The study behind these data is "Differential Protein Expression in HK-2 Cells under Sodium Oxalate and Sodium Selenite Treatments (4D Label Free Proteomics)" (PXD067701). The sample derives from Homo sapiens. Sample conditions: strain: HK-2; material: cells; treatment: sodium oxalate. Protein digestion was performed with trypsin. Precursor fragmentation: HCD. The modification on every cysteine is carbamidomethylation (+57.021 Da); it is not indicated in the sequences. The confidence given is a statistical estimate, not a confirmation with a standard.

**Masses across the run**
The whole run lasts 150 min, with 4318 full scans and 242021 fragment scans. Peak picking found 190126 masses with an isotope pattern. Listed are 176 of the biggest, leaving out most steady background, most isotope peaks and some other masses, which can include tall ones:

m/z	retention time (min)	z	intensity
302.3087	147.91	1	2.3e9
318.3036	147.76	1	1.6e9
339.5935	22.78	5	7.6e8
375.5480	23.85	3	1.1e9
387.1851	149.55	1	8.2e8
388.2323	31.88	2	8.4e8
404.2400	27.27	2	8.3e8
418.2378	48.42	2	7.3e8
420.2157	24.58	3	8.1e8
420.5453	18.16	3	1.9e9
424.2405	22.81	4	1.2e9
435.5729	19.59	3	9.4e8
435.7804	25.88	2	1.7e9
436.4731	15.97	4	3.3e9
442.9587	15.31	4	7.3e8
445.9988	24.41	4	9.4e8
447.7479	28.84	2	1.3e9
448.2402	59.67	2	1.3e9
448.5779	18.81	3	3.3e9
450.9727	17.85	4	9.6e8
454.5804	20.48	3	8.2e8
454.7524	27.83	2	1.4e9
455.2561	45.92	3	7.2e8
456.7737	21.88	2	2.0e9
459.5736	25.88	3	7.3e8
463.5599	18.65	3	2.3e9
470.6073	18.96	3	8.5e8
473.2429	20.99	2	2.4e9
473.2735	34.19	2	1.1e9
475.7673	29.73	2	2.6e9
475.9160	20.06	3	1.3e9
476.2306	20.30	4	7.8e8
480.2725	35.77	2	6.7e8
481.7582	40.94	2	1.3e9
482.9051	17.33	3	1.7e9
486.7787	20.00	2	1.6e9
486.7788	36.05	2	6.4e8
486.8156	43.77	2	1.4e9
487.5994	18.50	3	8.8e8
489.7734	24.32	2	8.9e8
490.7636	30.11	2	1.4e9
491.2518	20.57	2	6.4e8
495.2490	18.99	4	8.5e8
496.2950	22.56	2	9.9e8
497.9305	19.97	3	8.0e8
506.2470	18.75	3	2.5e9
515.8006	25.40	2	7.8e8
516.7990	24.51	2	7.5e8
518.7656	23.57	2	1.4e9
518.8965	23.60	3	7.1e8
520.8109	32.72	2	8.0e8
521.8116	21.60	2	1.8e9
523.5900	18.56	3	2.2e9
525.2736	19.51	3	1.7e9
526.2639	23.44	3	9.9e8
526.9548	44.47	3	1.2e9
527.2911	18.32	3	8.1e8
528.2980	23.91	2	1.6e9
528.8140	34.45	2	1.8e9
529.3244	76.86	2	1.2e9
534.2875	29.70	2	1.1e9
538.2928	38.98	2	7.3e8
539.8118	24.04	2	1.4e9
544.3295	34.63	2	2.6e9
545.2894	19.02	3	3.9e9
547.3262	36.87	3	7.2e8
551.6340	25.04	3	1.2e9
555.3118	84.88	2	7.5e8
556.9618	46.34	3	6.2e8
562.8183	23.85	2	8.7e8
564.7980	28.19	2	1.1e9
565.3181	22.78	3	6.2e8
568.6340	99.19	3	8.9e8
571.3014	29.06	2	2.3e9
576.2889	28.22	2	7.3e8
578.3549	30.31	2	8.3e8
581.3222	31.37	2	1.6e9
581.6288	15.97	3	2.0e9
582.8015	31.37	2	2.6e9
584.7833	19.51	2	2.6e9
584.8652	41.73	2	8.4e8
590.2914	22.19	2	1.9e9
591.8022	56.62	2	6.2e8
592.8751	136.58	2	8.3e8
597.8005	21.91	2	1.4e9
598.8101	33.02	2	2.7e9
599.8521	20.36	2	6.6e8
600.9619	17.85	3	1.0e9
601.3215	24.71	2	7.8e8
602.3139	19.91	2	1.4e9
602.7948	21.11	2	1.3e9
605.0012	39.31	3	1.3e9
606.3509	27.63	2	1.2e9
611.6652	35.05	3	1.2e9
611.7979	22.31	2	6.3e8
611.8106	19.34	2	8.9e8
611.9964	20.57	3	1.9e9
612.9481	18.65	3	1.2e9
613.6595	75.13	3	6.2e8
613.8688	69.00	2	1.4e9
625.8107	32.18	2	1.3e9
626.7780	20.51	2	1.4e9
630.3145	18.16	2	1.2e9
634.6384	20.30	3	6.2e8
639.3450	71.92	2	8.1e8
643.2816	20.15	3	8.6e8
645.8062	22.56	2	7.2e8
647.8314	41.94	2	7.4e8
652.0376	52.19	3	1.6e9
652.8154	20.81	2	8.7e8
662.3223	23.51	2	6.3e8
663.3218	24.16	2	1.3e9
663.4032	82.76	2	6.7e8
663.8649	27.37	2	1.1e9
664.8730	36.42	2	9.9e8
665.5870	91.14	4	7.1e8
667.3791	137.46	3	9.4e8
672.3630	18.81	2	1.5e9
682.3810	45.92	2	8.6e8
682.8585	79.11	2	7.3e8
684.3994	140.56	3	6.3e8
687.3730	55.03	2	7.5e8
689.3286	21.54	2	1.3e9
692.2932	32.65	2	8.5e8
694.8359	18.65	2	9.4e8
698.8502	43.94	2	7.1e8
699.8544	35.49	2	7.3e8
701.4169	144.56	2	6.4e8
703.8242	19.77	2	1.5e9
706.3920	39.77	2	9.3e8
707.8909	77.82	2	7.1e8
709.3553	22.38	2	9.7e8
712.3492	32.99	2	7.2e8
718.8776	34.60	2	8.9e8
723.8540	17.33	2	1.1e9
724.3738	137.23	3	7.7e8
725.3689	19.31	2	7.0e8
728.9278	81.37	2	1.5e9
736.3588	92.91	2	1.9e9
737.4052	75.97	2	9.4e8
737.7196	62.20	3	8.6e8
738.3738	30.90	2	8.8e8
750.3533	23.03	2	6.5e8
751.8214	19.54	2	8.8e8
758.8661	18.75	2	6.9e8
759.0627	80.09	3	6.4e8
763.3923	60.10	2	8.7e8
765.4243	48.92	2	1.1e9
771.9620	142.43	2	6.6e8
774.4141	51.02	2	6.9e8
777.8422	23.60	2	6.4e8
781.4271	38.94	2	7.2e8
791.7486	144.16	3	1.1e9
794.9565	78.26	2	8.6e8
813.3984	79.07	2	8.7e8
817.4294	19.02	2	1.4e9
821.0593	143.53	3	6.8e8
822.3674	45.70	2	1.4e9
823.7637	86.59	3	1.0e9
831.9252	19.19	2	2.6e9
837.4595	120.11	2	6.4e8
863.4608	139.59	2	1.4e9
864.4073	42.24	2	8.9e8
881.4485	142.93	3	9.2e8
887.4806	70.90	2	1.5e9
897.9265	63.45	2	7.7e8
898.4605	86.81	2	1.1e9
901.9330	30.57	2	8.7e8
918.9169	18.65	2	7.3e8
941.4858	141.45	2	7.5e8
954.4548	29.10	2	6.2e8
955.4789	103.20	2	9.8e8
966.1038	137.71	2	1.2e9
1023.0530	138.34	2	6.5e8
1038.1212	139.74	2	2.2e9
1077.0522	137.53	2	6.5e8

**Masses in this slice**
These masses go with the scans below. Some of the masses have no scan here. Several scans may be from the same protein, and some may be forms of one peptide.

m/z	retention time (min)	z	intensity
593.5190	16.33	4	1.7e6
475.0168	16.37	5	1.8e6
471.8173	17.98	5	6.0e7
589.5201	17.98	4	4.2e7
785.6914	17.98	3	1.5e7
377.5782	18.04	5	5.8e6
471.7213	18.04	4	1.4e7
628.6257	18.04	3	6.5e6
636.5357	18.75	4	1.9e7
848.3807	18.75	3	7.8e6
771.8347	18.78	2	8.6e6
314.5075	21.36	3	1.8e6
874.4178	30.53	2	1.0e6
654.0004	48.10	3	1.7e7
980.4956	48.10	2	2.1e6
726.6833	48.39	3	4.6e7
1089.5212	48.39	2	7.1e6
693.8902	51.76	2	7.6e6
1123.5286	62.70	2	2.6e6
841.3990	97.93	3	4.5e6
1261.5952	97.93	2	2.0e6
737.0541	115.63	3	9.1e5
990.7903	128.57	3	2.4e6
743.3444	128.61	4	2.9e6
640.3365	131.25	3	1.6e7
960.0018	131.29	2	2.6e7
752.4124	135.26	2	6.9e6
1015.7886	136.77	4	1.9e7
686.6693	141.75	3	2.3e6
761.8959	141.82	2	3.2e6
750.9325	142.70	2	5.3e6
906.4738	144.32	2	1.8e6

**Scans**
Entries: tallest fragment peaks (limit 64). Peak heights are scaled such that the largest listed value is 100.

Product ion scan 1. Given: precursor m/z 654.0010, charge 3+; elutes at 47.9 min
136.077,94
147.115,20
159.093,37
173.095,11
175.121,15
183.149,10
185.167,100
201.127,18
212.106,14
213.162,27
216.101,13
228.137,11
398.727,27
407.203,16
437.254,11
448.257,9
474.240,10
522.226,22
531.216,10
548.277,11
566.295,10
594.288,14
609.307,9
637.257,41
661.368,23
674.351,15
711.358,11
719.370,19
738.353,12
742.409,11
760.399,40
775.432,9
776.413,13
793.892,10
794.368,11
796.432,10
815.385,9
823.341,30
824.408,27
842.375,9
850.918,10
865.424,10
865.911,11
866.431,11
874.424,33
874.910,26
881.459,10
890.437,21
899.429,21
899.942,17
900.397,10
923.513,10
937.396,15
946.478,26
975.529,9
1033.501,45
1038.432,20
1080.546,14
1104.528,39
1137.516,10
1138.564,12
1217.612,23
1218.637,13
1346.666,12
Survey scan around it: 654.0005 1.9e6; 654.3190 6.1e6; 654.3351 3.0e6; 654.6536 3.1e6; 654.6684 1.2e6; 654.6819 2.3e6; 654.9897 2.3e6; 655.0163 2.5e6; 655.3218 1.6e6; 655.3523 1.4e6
Leading candidate: LVGSQEELASWGHEYVR
Assignment confidence: firm
What each peak is: 185.167 -> a2+, 136.077 -> imm(Y), 1033.501 -> y8+, 1104.528 -> y9+, 159.093 -> imm(W), 874.424 -> y15++, 213.162 -> b2+, 1217.612 -> y10+, 175.121 -> y1+, 1346.666 -> y11+, 738.353 -> y12++, 865.911 -> y15-NH3++, 548.277 -> y4-H2O+, 437.254 -> y3+, 566.295 -> y4+, 609.307 -> y10++

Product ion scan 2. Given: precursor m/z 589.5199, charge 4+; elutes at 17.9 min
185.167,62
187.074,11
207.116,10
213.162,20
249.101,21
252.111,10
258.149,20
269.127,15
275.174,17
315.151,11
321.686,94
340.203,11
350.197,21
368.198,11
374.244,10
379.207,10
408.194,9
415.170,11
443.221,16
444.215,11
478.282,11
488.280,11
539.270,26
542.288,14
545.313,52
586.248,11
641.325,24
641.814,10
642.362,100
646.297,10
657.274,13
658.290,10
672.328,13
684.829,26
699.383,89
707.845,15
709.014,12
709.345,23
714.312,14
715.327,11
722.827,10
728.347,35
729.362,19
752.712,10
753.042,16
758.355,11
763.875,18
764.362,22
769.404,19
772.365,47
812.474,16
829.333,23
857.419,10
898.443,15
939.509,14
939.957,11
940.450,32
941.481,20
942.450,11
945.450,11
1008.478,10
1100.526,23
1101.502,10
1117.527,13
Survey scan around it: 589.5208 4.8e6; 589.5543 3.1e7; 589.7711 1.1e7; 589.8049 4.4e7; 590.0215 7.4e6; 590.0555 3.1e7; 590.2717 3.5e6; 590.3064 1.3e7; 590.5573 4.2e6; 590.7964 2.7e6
Leading candidate: GGHGYGGAGDASSGFHGGHFVHMR
Assignment confidence: good
What each peak is: 728.347 -> y13++, 940.450 -> y8+, 684.829 -> y12++, 539.270 -> y9++, 641.325 -> y11++, 829.333 -> b10+, 763.875 -> y14++, 443.221 -> y3+, 714.312 -> b9+, 542.288 -> y4+, 657.274 -> b8+, 672.328 -> y5-NH3+, 415.170 -> b10++, 586.248 -> b7+, 252.111 -> b3+

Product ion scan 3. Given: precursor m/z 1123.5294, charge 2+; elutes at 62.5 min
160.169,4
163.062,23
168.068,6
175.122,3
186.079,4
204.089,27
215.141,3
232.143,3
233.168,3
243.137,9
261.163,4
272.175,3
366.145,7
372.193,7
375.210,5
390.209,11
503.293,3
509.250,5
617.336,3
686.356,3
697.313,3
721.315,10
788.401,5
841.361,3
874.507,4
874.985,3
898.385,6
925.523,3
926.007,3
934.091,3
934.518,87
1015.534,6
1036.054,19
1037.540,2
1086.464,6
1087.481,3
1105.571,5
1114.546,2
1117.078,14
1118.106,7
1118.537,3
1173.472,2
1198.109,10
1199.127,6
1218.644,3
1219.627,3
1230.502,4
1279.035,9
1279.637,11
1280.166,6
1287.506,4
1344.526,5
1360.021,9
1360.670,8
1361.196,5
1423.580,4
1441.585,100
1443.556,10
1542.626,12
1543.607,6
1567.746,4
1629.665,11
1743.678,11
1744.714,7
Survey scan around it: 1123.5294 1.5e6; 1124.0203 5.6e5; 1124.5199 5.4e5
Leading candidate: ELFLNSTPGGGSGMGGSGMGGYGR
Assignment confidence: good
What each peak is: 1441.585 -> y17+, 1542.626 -> y18+, 390.209 -> b3+, 1629.665 -> y19+, 721.315 -> y17++, 243.137 -> b2+, 372.193 -> b3-H2O+, 898.385 -> y10+, 1086.464 -> y12+, 1344.526 -> y16+, 509.250 -> y5+, 788.401 -> b7-NH3+, 1230.502 -> y14+, 1287.506 -> y15+, 1423.580 -> y17-H2O+, 175.122 -> y1+, 697.313 -> y7+, 215.141 -> a2+, 232.143 -> y2+, 617.336 -> b5+, 841.361 -> y9+, 686.356 -> b6-H2O+, 503.293 -> b4+, 1173.472 -> y13+

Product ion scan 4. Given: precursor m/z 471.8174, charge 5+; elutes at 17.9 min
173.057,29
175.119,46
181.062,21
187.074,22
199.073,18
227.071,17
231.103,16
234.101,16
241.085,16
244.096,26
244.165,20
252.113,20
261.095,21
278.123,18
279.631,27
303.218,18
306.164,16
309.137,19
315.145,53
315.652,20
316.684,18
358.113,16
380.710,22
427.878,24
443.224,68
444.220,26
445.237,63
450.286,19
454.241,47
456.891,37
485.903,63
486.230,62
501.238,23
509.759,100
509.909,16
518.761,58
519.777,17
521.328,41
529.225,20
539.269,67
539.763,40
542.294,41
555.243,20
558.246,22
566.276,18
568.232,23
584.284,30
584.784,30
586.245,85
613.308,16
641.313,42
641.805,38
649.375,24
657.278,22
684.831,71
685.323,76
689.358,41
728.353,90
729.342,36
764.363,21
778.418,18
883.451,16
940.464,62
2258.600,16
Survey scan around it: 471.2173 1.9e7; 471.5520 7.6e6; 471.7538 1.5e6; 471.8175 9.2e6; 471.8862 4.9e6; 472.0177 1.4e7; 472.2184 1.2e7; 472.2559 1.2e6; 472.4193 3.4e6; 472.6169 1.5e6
The same neutral mass as scan 2, at another charge and at about the same time. Recurring here: scan 2's b8+, y3+, y4+, y8+, y9++, y11++, y12++ and y13++.
Leading candidate: GGHGYGGAGDASSGFHGGHFVHMR
Assignment confidence: firm
What each peak is: 728.353 -> y13++, 586.245 -> b7+, 684.831 -> y12++, 443.224 -> y3+, 539.269 -> y9++, 485.903 -> y13+++, 940.464 -> y8+, 175.119 -> y1+, 641.313 -> y11++, 542.294 -> y4+, 689.358 -> y5+, 456.891 -> y12+++, 244.096 -> int. AGD, 427.878 -> y11+++, 568.232 -> b7-H2O+, 558.246 -> a7+, 657.278 -> b8+, 252.113 -> b3+, 529.225 -> b6+, 309.137 -> b4+, 306.164 -> y2+, 234.101 -> b3-H2O+, 883.451 -> y7+

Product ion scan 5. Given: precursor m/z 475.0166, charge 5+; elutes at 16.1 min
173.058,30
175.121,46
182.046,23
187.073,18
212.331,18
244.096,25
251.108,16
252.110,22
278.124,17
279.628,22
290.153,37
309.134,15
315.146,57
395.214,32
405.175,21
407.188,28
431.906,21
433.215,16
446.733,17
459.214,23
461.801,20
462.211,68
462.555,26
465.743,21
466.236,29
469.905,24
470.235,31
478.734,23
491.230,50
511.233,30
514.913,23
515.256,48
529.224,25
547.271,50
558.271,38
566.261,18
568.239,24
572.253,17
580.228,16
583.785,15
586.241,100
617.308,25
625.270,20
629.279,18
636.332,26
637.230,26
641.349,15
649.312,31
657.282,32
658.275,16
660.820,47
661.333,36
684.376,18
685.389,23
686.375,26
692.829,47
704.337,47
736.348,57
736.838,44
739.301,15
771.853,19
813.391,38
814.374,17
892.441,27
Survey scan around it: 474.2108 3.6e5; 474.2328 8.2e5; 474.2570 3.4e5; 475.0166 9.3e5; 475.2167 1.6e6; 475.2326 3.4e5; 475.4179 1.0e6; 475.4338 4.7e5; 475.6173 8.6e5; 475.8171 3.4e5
Against scan 4, the neutral mass is about 16.00 Da heavier. Shared peaks include scan 4's b3+, b4+, b6+, b7+, b8+ and y1+. Shifted by that mass, divided by the ion's charge: scan 4's y3+ to 459.214, y9++ to 547.271, y11++ to 649.312, y11+++ to 433.215, y12++ to 692.829.
Leading candidate: GGHGYGGAGDASSGFHGGHFVHM(ox)R
Assignment confidence: firm
What each peak is: 586.241 -> b7+, 462.211 -> y12+++, 736.348 -> y13++, 491.230 -> y13+++, 547.271 -> y9++, 692.829 -> y12++, 175.121 -> y1+, 657.282 -> b8+, 649.312 -> y11++, 529.224 -> b6+, 617.308 -> y11-CH4SO++, 244.096 -> int. AGD, 568.239 -> b7-H2O+, 459.214 -> y3+, 478.734 -> y8++, 514.913 -> y14+++, 252.110 -> b3+, 771.853 -> y14++, 446.733 -> y8-CH4SO++, 572.253 -> y16+++, 433.215 -> y11+++, 309.134 -> b4+

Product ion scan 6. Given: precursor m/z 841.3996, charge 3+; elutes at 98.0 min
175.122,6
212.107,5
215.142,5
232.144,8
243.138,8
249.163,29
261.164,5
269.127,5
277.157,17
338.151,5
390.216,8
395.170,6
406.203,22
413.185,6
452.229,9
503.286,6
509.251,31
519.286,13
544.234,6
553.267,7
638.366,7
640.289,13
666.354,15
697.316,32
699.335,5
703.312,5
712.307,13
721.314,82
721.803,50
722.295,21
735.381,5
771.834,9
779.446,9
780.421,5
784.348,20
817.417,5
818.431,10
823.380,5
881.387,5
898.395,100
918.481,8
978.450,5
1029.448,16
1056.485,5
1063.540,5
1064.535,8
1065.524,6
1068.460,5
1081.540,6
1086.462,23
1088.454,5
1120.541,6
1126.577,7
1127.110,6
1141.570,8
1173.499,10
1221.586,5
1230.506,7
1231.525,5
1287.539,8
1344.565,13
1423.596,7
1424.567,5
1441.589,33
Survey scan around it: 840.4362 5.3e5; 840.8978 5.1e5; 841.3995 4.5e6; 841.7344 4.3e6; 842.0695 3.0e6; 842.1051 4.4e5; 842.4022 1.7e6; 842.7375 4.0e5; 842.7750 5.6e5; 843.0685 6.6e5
Relative to scan 3, this peptide measures about 276.13 Da heavier. Recurring here: scan 3's y2+, y5+, y7+, y10+, y12+, y14+, y17+ and y17++. Shifted by that mass: that scan's b3+ to 666.354 (b5+ here).
Leading candidate: YIELFLNSTPGGGSGMGGSGMGGYGR
Assignment confidence: firm
What each peak is: 898.395 -> y10+, 721.314 -> y17++, 1441.589 -> y17+, 697.316 -> y7+, 509.251 -> y5+, 249.163 -> a2+, 1086.462 -> y12+, 406.203 -> b3+, 784.348 -> y8+, 277.157 -> b2+, 1029.448 -> y11+, 666.354 -> b5+, 712.307 -> y17-H2O++, 640.289 -> y6+, 1344.565 -> y16+, 519.286 -> b4+, 1173.499 -> y13+, 452.229 -> y4+, 779.446 -> b6+, 771.834 -> y18++, 243.138 -> int. IE, 232.144 -> y2+, 1064.535 -> b9-NH3+, 1287.539 -> y15+, 1423.596 -> y17-H2O+, 1230.506 -> y14+, 638.366 -> a5+, 413.185 -> int. PGGGSG, 175.122 -> y1+, 269.127 -> int. PGGG, 1424.567 -> y17-NH3+, 1063.540 -> b9-H2O+, 215.142 -> int. IE-CO, 261.164 -> int. LF, 212.107 -> int. PGG, 1068.460 -> y12-H2O+

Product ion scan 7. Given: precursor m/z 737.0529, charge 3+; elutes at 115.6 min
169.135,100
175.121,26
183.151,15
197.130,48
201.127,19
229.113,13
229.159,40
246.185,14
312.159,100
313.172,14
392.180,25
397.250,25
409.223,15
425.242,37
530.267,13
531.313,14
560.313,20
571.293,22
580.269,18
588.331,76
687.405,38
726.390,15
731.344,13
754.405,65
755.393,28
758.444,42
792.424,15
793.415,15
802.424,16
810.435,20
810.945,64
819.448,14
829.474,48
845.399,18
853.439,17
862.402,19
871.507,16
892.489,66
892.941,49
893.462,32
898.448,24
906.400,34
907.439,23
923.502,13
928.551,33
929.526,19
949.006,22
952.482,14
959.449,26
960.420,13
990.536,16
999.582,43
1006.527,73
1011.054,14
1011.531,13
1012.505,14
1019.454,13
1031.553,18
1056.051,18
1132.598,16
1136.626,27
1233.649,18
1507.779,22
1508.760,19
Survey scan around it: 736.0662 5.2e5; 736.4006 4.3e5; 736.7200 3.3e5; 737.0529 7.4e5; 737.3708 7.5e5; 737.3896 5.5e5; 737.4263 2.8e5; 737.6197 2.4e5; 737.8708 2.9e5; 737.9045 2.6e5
Leading candidate: no peptide assigned

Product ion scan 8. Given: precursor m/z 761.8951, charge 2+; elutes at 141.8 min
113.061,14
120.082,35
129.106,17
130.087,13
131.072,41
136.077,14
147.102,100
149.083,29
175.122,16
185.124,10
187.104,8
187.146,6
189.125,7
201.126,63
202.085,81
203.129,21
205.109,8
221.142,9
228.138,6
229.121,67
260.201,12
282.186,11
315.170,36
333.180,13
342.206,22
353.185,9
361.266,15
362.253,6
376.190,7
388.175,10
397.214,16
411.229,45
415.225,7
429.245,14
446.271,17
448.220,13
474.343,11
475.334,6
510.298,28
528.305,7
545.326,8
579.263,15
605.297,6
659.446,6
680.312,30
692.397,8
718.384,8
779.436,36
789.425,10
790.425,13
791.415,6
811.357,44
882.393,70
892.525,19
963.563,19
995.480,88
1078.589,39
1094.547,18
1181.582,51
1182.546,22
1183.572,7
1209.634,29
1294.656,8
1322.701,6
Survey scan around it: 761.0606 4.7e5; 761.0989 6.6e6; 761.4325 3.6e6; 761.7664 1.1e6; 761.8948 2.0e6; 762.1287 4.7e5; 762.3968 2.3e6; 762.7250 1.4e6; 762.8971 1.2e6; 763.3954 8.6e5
Leading candidate: DIISVLAMTMSGER
Assignment confidence: firm
What each peak is: 995.480 -> y9+, 882.393 -> y8+, 229.121 -> b2+, 201.126 -> a2+, 1181.582 -> y11+, 411.229 -> b4-H2O+, 811.357 -> y7+, 680.312 -> y6+, 510.298 -> b5-H2O+, 342.206 -> b3+, 1094.547 -> y10+, 175.122 -> y1+, 579.263 -> y5+, 429.245 -> b4+, 448.220 -> y4+, 1294.656 -> y12+, 528.305 -> b5+

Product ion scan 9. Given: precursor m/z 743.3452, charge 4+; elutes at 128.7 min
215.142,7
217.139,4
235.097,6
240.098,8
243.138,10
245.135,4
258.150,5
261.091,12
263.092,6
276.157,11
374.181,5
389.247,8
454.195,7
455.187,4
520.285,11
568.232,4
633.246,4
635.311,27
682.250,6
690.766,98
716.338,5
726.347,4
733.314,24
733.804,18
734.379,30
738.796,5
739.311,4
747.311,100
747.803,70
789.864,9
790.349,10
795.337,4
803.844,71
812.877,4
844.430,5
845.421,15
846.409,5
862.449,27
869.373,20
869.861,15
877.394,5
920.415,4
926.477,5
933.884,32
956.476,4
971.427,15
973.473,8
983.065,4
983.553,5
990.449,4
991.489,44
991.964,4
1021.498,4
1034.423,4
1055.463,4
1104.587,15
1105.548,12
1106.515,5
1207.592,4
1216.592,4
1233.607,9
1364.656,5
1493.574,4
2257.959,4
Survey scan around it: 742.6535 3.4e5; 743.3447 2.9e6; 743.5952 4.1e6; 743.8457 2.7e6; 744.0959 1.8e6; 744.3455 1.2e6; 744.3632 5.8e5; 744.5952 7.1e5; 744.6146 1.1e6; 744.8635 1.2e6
Leading candidate: NMAHNAEHEACDLLMEIEQVDMLEK
Assignment confidence: firm
What each peak is: 747.311 -> b13++, 690.766 -> b12++, 803.844 -> b14++, 991.489 -> y8+, 933.884 -> b16++, 734.379 -> y6+, 862.449 -> y7+, 635.311 -> y5+, 869.373 -> b15++, 1104.587 -> y9+, 845.421 -> y7-NH3+, 261.091 -> int. ME, 520.285 -> y4+, 276.157 -> y2+, 243.138 -> int. EI, 1233.607 -> y10+, 389.247 -> y3+, 973.473 -> y8-H2O+, 215.142 -> int. EI-CO, 454.195 -> b4+, 682.250 -> b12-NH3++, 258.150 -> y2-H2O+, 738.796 -> b13-NH3++, 1364.656 -> y11+, 844.430 -> y7-H2O+, 795.337 -> b14-NH3++, 990.449 -> b17++, 1493.574 -> b13+, 217.139 -> int. LM-CO, 245.135 -> int. LM, 633.246 -> b11++, 1216.592 -> y10-NH3+, 1034.423 -> b9+, 568.232 -> b5+

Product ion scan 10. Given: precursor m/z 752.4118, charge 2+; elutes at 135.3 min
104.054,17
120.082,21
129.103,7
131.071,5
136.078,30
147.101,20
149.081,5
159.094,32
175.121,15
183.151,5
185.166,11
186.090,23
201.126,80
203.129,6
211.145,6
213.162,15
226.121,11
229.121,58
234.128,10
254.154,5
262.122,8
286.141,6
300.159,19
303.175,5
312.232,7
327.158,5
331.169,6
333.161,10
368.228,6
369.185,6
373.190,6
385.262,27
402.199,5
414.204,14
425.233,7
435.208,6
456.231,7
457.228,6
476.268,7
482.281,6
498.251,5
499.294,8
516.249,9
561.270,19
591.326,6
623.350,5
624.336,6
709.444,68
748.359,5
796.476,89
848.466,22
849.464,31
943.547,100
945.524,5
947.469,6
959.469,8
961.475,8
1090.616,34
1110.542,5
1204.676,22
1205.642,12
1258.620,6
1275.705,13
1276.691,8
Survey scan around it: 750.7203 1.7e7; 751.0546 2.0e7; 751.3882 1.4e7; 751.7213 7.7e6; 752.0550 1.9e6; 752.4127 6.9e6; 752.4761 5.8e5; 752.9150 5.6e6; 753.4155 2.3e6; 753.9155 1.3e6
Leading candidate: DIANFFSPLNPIR
Assignment confidence: firm
What each peak is: 943.547 -> y8+, 796.476 -> y7+, 201.126 -> a2+, 709.444 -> y6+, 229.121 -> b2+, 1090.616 -> y9+, 385.262 -> y3+, 186.090 -> int. AN, 120.082 -> imm(F), 561.270 -> b5+, 300.159 -> b3+, 175.121 -> y1+, 414.204 -> b4+, 1275.705 -> y11+, 234.128 -> int. NF-CO, 333.161 -> int. ANF, 262.122 -> int. NF, 211.145 -> int. PL, 482.281 -> y4-NH3+, 183.151 -> int. PL-CO

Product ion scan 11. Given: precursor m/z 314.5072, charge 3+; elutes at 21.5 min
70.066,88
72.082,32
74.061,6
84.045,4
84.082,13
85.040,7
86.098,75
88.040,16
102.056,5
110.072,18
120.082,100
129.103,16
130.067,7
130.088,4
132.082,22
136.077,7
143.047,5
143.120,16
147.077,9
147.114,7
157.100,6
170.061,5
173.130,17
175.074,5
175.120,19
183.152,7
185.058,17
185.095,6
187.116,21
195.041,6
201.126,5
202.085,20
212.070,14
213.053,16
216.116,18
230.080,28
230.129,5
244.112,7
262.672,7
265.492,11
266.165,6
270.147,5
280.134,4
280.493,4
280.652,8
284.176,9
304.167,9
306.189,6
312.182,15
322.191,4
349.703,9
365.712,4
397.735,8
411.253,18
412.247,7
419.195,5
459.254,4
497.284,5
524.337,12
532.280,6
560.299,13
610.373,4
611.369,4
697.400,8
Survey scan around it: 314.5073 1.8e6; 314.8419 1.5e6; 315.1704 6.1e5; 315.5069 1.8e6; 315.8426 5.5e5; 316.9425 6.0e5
Leading candidate: GWSSLVHR
Assignment confidence: good
What each peak is: 86.098 -> imm(L/I), 72.082 -> imm(V), 175.120 -> y1+, 411.253 -> y3+, 216.116 -> a2+, 110.072 -> imm(H), 312.182 -> y2+, 524.337 -> y4+, 349.703 -> y6++, 262.672 -> y4++, 244.112 -> b2+, 306.189 -> y5++, 611.369 -> y5+

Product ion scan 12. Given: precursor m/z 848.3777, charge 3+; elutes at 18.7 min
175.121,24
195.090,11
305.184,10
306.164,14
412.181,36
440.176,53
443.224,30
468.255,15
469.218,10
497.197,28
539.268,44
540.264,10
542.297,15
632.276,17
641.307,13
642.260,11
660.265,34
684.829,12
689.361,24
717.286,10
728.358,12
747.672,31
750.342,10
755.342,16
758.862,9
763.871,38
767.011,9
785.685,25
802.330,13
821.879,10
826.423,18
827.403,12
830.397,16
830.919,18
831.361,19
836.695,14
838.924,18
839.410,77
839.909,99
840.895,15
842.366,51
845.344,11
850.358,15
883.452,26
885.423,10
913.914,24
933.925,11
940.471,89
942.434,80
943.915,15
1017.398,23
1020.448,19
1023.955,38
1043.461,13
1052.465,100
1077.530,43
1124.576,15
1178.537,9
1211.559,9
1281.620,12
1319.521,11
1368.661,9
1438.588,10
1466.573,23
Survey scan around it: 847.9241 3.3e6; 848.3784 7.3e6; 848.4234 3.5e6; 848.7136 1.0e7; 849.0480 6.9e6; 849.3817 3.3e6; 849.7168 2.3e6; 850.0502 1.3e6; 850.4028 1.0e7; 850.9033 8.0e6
Compared with scan 4, the neutral mass is about 188.06 Da heavier. Shared peaks include that scan's y4+, y5+, y7+, y8+, y9++, y11++, y12++ and y13++. Moved by the same mass: scan 4's b3+ to 440.176 (b5+ here), b4+ to 497.197 (b6+ here), b6+ to 717.286 (b8+ here), b8+ to 845.344 (b10+ here).
Leading candidate: GMGGHGYGGAGDASSGFHGGHFVHMR
Assignment confidence: firm
What each peak is: 1052.465 -> y21++, 940.471 -> y8+, 942.434 -> y19++, 440.176 -> b5+, 842.366 -> parent-H2O+++, 539.268 -> y9++, 1077.530 -> y9+, 1023.955 -> y20++, 763.871 -> y14++, 412.181 -> a5+, 660.265 -> b7+, 443.224 -> y3+, 497.197 -> b6+, 883.452 -> y7+, 785.685 -> y24+++, 689.361 -> y5+, 175.121 -> y1+, 913.914 -> y18++, 1466.573 -> b17+, 1017.398 -> b12+, 826.423 -> y6+, 755.342 -> y14-NH3++, 850.358 -> b20-H2O++, 840.895 -> y16-H2O++, 542.297 -> y4+, 306.164 -> y2+, 802.330 -> b18++, 641.307 -> y11++, 1043.461 -> y21-H2O++, 1281.620 -> y11+, 684.829 -> y12++, 728.358 -> y13++, 195.090 -> int. GH, 1319.521 -> b16+, 642.260 -> b7-H2O+, 933.925 -> y19-NH3++, 845.344 -> b10+, 885.423 -> y17++, 717.286 -> b8+, 1438.588 -> a17+, 1368.661 -> y12+

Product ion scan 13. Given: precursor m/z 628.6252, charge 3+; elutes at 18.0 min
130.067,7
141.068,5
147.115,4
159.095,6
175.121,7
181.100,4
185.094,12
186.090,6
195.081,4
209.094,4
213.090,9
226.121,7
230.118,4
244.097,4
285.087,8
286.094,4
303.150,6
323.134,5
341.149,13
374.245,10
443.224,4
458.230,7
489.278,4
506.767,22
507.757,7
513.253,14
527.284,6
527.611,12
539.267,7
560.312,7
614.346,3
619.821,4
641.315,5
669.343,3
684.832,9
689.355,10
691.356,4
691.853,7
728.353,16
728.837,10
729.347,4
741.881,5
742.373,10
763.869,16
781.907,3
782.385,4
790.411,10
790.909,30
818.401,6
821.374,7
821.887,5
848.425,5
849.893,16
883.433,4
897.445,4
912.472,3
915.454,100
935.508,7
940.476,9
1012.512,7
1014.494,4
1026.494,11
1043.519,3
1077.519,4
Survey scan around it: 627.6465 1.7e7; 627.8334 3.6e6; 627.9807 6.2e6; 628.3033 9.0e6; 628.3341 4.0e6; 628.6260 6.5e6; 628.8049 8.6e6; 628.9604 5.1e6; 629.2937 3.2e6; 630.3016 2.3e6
Compared with scan 2, the neutral mass is about 471.20 Da lighter. Recurring here: scan 2's y3+, y9++, y11++, y12++, y13++ and y14++.
Leading candidate: GGAGDASSGFHGGHFVHMR
Assignment confidence: firm
What each peak is: 849.893 -> y16++, 763.869 -> y14++, 728.353 -> y13++, 689.355 -> y5+, 684.832 -> y12++, 940.476 -> y8+, 821.374 -> y15++, 175.121 -> y1+, 539.267 -> y9++, 186.090 -> b3+, 641.315 -> y11++, 244.097 -> int. AGD, 1077.519 -> y9+, 883.433 -> y7+, 443.224 -> y3+

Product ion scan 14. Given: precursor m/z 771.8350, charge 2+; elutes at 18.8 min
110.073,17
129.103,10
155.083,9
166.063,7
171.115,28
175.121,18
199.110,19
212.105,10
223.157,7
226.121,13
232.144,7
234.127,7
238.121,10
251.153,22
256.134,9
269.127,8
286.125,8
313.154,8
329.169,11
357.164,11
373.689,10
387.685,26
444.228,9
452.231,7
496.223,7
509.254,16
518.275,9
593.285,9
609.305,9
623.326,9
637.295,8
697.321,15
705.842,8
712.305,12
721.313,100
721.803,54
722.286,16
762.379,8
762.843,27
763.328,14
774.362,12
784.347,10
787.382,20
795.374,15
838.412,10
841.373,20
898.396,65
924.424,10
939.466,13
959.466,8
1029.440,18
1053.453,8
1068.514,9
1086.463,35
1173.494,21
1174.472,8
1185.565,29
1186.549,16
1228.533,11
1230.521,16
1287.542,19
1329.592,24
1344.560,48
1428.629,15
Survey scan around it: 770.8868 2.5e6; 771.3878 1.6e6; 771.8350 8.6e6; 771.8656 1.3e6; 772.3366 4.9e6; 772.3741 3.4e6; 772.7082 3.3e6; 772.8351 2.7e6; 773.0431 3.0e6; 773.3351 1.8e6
Relative to scan 3, the neutral mass is about 703.39 Da lighter. Shared peaks include that scan's y5+, y7+, y9+, y10+, y12+, y13+, y14+ and y17++.
Leading candidate: TPGGGSGMGGSGMGGYGR
Assignment confidence: firm
What each peak is: 721.313 -> y17++, 898.396 -> y10+, 1344.560 -> y16+, 1086.463 -> y12+, 171.115 -> a2+, 1173.494 -> y13+, 841.373 -> y9+, 199.110 -> b2+, 1287.542 -> y15+, 1029.440 -> y11+, 175.121 -> y1+, 509.254 -> y5+, 1230.521 -> y14+, 697.321 -> y7+, 763.328 -> parent-NH3++, 712.305 -> y17-H2O++, 238.121 -> b3-H2O+, 784.347 -> y8+, 212.105 -> int. PGG, 256.134 -> b3+, 155.083 -> int. PG, 313.154 -> b4+, 269.127 -> int. PGGG, 452.231 -> y4+, 232.144 -> y2+, 496.223 -> b7-H2O+

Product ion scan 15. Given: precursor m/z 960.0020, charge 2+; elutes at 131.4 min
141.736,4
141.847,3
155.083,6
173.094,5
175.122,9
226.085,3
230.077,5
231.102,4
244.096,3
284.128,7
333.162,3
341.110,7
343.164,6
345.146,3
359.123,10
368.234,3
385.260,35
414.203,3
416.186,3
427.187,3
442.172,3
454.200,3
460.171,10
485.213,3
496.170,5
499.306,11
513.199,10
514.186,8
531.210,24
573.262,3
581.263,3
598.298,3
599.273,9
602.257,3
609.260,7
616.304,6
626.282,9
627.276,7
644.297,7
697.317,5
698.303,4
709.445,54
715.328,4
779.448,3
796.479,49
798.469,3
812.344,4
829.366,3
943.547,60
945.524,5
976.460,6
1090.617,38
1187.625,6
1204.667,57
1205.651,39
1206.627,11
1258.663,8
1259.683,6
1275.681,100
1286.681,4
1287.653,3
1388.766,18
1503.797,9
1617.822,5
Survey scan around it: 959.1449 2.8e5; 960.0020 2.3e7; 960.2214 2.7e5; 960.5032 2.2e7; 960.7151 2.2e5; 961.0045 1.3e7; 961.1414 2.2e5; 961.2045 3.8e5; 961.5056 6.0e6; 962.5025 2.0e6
Relative to scan 10, this peptide measures about 415.18 Da heavier. Shared peaks include that scan's y1+, y3+, y6+, y7+, y8+, y9+ and y11+. Shifted by that mass: that scan's b2+ to 644.297 (b6+ here), b3+ to 715.328 (b7+ here), b4+ to 829.366 (b8+ here), b5+ to 976.460 (b9+ here).
Leading candidate: ATENDIANFFSPLNPIR
Assignment confidence: firm
What each peak is: 1275.681 -> y11+, 943.547 -> y8+, 1204.667 -> y10+, 709.445 -> y6+, 796.479 -> y7+, 1090.617 -> y9+, 385.260 -> y3+, 531.210 -> b5+, 1388.766 -> y12+, 499.306 -> y4+, 460.171 -> int. TEND, 359.123 -> int. END, 513.199 -> b5-H2O+, 175.122 -> y1+, 1503.797 -> y13+, 626.282 -> b6-H2O+, 1258.663 -> y11-NH3+, 514.186 -> b5-NH3+, 627.276 -> b6-NH3+, 284.128 -> b3-H2O+, 341.110 -> int. END-H2O, 644.297 -> b6+, 155.083 -> b2-H2O+, 343.164 -> int. NDI, 616.304 -> a6+, 976.460 -> b9+, 1187.625 -> y10-NH3+, 173.094 -> b2+, 697.317 -> b7-H2O+, 715.328 -> b7+, 698.303 -> b7-NH3+, 231.102 -> int. TE, 812.344 -> b8-NH3+, 244.096 -> int. EN, 829.366 -> b8+, 333.162 -> int. ANF, 414.203 -> int. NDIA, 416.186 -> b4+, 368.234 -> y3-NH3+, 345.146 -> int. TEN, 226.085 -> int. EN-H2O, 779.448 -> y7-NH3+

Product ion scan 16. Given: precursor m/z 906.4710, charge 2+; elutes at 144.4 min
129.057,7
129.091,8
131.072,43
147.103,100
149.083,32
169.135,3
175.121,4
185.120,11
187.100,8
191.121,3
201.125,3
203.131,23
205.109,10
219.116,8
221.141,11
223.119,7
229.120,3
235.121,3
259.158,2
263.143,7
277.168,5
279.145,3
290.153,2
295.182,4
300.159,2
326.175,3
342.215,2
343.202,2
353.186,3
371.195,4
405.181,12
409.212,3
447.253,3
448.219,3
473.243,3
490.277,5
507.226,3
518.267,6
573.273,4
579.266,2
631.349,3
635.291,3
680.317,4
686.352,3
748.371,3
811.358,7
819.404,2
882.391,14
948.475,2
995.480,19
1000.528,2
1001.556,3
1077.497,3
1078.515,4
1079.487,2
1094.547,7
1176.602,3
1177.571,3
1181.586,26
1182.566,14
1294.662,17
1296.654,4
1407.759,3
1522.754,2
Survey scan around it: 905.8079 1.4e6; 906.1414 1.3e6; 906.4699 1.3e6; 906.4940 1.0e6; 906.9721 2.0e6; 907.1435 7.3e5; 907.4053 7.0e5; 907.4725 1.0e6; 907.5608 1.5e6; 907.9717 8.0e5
Relative to scan 8, the neutral mass is about 289.15 Da heavier. Shared peaks include scan 8's y5+, y6+, y7+, y8+, y9+, y10+, y11+ and y12+. Moved by the same mass: scan 8's b2+ to 518.267 (b5+ here), b3+ to 631.349 (b6+ here).
Leading candidate: FAADIISVLAMTMSGER
Assignment confidence: firm
What each peak is: 1181.586 -> y11+, 995.480 -> y9+, 1294.662 -> y12+, 882.391 -> y8+, 405.181 -> b4+, 219.116 -> b2+, 811.358 -> y7+, 1094.547 -> y10+, 518.267 -> b5+, 680.317 -> y6+, 175.121 -> y1+, 371.195 -> int. AADI, 191.121 -> a2+, 1407.759 -> y13+, 448.219 -> y4+, 631.349 -> b6+, 300.159 -> int. ADI, 1522.754 -> y14+, 579.266 -> y5+, 290.153 -> b3+

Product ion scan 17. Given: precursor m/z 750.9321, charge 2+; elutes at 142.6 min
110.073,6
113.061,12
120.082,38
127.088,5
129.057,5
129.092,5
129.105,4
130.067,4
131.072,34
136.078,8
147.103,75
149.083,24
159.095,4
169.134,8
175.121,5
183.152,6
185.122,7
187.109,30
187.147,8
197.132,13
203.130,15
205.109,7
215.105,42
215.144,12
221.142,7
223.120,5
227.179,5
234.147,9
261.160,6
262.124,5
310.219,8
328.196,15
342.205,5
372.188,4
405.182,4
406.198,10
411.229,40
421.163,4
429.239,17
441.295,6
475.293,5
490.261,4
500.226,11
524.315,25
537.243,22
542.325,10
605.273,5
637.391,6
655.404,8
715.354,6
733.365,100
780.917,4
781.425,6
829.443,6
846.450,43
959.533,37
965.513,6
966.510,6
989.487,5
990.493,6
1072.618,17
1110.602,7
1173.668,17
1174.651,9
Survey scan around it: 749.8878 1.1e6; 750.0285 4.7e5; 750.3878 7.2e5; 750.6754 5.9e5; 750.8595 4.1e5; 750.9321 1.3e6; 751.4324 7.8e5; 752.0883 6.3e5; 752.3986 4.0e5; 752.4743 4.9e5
Leading candidate: DVLTLLLPVMGDSK
Assignment confidence: firm
What each peak is: 733.365 -> y7+, 846.450 -> y8+, 215.105 -> b2+, 411.229 -> b4-H2O+, 959.533 -> y9+, 187.109 -> a2+, 524.315 -> b5-H2O+, 537.243 -> y5+, 1173.668 -> y11+, 429.239 -> b4+, 1072.618 -> y10+, 197.132 -> int. PV, 500.226 -> int. PVMGD, 542.325 -> b5+, 406.198 -> y4+, 234.147 -> y2+, 655.404 -> b6+, 169.134 -> int. PV-CO, 715.354 -> y7-H2O+, 227.179 -> int. LL

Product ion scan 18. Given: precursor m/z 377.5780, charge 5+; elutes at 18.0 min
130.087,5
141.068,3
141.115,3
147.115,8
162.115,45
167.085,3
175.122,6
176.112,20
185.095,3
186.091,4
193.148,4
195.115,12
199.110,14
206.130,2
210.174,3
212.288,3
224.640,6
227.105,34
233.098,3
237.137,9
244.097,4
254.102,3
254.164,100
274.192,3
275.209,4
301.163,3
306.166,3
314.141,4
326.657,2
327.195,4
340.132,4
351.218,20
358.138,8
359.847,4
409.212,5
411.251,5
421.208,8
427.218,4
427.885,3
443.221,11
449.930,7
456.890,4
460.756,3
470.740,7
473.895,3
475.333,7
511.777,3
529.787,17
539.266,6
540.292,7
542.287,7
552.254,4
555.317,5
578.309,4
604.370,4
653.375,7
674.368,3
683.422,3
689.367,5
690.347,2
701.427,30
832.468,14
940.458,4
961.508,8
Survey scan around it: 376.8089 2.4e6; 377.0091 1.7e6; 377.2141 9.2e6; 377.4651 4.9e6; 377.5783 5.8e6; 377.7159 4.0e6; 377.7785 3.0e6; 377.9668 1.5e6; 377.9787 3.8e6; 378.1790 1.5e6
Same neutral mass as scan 13, at another charge and at about the same time. Shared peaks include scan 13's b3+, y1+, y3+, y5+, y8+ and y9++.
Leading candidate: GGAGDASSGFHGGHFVHMR
Assignment confidence: good
What each peak is: 443.221 -> y3+, 358.138 -> b5+, 542.287 -> y4+, 470.740 -> y8++, 175.122 -> y1+, 539.266 -> y9++, 689.367 -> y5+, 940.458 -> y8+, 359.847 -> y9+++, 456.890 -> y12+++, 186.091 -> b3+, 340.132 -> b5-H2O+, 306.166 -> y2+, 427.885 -> y11+++

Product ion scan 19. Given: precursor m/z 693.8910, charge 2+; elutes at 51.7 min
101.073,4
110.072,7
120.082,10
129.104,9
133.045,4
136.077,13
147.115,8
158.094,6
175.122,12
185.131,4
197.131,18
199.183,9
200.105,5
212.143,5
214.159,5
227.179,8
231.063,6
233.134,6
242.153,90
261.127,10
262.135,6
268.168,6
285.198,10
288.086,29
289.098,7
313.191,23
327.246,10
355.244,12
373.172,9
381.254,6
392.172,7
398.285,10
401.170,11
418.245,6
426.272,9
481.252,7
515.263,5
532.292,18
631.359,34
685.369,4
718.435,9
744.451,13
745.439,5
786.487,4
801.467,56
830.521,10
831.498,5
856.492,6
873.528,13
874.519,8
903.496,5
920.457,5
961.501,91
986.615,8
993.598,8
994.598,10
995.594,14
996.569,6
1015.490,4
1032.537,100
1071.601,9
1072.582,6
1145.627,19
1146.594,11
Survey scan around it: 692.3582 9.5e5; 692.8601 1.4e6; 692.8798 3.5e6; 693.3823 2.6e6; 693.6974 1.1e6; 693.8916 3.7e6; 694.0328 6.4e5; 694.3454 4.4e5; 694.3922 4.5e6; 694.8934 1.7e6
Leading candidate: GALLACGIVNSGVR
Assignment confidence: firm
What each peak is: 1032.537 -> y10+, 961.501 -> y9+, 242.153 -> b3+, 801.467 -> y8+, 631.359 -> y6+, 1145.627 -> y11+, 532.292 -> y5+, 744.451 -> y7+, 175.122 -> y1+, 426.272 -> b5+, 199.183 -> int. LL-CO, 227.179 -> int. LL, 481.252 -> y9++, 289.098 -> int. ACG, 158.094 -> y1-NH3+, 418.245 -> y4+, 515.263 -> y5-NH3+, 214.159 -> a3+, 685.369 -> parent-NH3++, 133.045 -> imm(C(cam)), 101.073 -> a2+, 185.131 -> int. AL

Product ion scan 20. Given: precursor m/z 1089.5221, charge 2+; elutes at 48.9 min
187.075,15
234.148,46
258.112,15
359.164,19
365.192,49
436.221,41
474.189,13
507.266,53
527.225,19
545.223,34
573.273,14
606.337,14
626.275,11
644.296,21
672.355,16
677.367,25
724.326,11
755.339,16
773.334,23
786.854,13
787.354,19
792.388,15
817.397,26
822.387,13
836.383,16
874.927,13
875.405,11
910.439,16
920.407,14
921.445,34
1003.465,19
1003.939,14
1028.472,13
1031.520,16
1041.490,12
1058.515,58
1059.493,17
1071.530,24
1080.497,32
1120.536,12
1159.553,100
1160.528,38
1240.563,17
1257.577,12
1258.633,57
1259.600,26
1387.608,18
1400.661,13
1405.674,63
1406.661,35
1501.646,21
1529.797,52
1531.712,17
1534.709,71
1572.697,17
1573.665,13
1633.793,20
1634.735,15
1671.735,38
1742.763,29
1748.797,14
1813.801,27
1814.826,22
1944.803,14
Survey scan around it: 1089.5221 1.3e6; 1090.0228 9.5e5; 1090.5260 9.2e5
Leading candidate: ATGEADVEFVTHEDAVAAMSK
Assignment confidence: firm
What each peak is: 1159.553 -> y11+, 1534.709 -> y14+, 1405.674 -> y13+, 1258.633 -> y12+, 507.266 -> y5+, 365.192 -> y3+, 234.148 -> y2+, 436.221 -> y4+, 1671.735 -> b16+, 545.223 -> b6+, 921.445 -> y9+, 1080.497 -> parent-H2O++, 1742.763 -> b17+, 1813.801 -> b18+, 817.397 -> y15++, 677.367 -> y7+, 773.334 -> b8+, 644.296 -> b7+, 1501.646 -> b14+, 1633.793 -> y15+, 787.354 -> b15++ M+1, 1003.465 -> y19++, 1572.697 -> b15+, 836.383 -> b16++, 910.439 -> y17++, 258.112 -> int. GEA, 792.388 -> y8+, 920.407 -> b9+, 1748.797 -> y16+, 606.337 -> y6+, 874.927 -> y16++, 786.854 -> b15++, 1120.536 -> b11+, 1257.577 -> b12+, 626.275 -> b7-H2O+

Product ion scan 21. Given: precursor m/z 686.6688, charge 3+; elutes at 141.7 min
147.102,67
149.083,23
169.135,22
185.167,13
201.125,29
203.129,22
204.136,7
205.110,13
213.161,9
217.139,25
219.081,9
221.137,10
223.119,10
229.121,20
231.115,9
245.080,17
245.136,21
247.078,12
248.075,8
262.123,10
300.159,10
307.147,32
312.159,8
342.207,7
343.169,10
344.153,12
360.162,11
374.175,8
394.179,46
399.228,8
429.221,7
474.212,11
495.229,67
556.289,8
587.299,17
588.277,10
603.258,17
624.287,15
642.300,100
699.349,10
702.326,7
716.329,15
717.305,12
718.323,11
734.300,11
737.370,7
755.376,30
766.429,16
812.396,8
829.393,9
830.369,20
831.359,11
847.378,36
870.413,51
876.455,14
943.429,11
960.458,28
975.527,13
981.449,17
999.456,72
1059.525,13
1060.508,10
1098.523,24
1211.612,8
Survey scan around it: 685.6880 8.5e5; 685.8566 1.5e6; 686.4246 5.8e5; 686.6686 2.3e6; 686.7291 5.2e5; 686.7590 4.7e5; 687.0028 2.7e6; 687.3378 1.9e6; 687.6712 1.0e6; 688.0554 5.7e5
Leading candidate: LMLNDMELVEDIFTSCK
Assignment confidence: firm
What each peak is: 642.300 -> y5+, 999.456 -> y8+, 495.229 -> y4+, 870.413 -> y7+, 394.179 -> y3+, 847.378 -> b7+, 307.147 -> y2+, 755.376 -> y6+, 201.125 -> int. VE-CO, 960.458 -> b8+, 217.139 -> a2+, 1098.523 -> y9+, 245.136 -> b2+, 229.121 -> int. VE, 981.449 -> y8-H2O+, 245.080 -> int. ED, 587.299 -> b5+, 624.287 -> y5-H2O+, 1059.525 -> b9+, 185.167 -> int. LV-CO, 247.078 -> int. DM, 943.429 -> b8-NH3+, 718.323 -> b6+, 213.161 -> int. LV, 219.081 -> int. DM-CO, 248.075 -> int. SC, 1211.612 -> y10+, 737.370 -> y6-H2O+, 342.207 -> int. ELV

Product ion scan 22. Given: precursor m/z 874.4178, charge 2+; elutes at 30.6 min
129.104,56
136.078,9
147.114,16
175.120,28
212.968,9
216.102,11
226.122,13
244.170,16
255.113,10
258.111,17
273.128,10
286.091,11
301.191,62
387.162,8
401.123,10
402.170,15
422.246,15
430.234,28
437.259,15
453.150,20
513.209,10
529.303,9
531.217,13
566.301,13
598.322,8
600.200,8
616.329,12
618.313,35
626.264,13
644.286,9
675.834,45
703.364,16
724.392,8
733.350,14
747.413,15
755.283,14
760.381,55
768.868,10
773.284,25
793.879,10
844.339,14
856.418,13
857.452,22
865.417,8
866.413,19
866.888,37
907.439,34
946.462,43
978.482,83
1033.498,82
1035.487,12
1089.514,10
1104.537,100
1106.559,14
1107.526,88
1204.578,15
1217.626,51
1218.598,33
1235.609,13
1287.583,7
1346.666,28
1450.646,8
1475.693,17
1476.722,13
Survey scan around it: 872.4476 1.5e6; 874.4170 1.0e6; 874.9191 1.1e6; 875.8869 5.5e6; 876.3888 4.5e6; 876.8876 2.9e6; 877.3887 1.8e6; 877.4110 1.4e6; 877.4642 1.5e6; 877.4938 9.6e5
Compared with scan 1, this peptide measures about 212.16 Da lighter. The peaks in common include scan 1's y1+, y3+, y4+, y8+, y9+, y10+ and y11+.
Leading candidate: GSQEELASWGHEYVR
Assignment confidence: firm
What each peak is: 1104.537 -> y9+, 1033.498 -> y8+, 760.381 -> y6+, 1217.626 -> y10+, 946.462 -> y7+, 175.120 -> y1+, 1346.666 -> y11+, 1475.693 -> y12+, 703.364 -> y5+, 437.259 -> y3+, 402.170 -> b4+, 531.217 -> b5+, 566.301 -> y4+, 513.209 -> b5-H2O+, 255.113 -> b3-H2O+, 273.128 -> b3+, 793.879 -> y13-NH3++, 644.286 -> b6+, 136.078 -> imm(Y), 865.417 -> parent-H2O++

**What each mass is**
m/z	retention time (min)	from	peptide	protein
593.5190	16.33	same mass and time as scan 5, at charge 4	GGHGYGGAGDASSGFHGGHFVHM(ox)R	HNRNPH3
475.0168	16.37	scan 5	GGHGYGGAGDASSGFHGGHFVHM(ox)R	HNRNPH3
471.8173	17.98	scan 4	GGHGYGGAGDASSGFHGGHFVHMR	HNRNPH3
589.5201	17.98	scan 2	GGHGYGGAGDASSGFHGGHFVHMR	HNRNPH3
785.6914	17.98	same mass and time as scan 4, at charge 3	GGHGYGGAGDASSGFHGGHFVHMR	HNRNPH3
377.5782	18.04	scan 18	GGAGDASSGFHGGHFVHMR	HNRNPH3
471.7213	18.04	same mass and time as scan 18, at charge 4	GGAGDASSGFHGGHFVHMR	HNRNPH3
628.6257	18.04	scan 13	GGAGDASSGFHGGHFVHMR	HNRNPH3
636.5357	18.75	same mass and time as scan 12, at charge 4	GMGGHGYGGAGDASSGFHGGHFVHMR	HNRNPH3
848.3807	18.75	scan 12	GMGGHGYGGAGDASSGFHGGHFVHMR	HNRNPH3
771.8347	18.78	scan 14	TPGGGSGMGGSGMGGYGR	HNRNPH3
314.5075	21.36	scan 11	GWSSLVHR	MFN1
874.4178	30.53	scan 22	GSQEELASWGHEYVR	PSMD2
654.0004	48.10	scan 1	LVGSQEELASWGHEYVR	PSMD2
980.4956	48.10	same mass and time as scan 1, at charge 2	LVGSQEELASWGHEYVR	PSMD2
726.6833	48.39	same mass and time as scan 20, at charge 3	ATGEADVEFVTHEDAVAAMSK	HNRNPH3
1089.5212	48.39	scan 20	ATGEADVEFVTHEDAVAAMSK	HNRNPH3
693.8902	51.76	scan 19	GALLACGIVNSGVR	PSMD2
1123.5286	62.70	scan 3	ELFLNSTPGGGSGMGGSGMGGYGR	HNRNPH3
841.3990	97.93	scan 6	YIELFLNSTPGGGSGMGGSGMGGYGR	HNRNPH3
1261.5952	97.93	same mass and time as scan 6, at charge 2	YIELFLNSTPGGGSGMGGSGMGGYGR	HNRNPH3
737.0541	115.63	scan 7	unlabelled	-
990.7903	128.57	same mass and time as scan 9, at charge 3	NMAHNAEHEACDLLMEIEQVDMLEK	PSMD2
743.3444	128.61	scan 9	NMAHNAEHEACDLLMEIEQVDMLEK	PSMD2
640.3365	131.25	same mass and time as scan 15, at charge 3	ATENDIANFFSPLNPIR	HNRNPH3
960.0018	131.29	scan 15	ATENDIANFFSPLNPIR	HNRNPH3
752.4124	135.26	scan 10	DIANFFSPLNPIR	HNRNPH3
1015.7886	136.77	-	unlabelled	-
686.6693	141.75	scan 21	LMLNDMELVEDIFTSCK	PSMD2
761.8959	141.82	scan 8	DIISVLAMTMSGER	PSMD2
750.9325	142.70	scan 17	DVLTLLLPVMGDSK	PSMD2
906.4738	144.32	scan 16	FAADIISVLAMTMSGER	PSMD2

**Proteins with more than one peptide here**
- Scans 1, 8, 9, 16, 17, 19, 21 and 22: 8 peptides of 26S proteasome non-ATPase regulatory subunit 2 (PSMD2, Q13200). These scans cover residues 121-137, 144-160, 195-219, 270-286, 443-456 and 496-509 of its 908 residues.
- Scans 2, 3, 4, 5, 6, 10, 12, 13, 14, 15, 18 and 20: 9 peptides of Heterogeneous nuclear ribonucleoprotein H3 (HNRNPH3, P31942). These scans cover residues 175-200, 206-222, 233-253 and 262-287 of its 346 residues.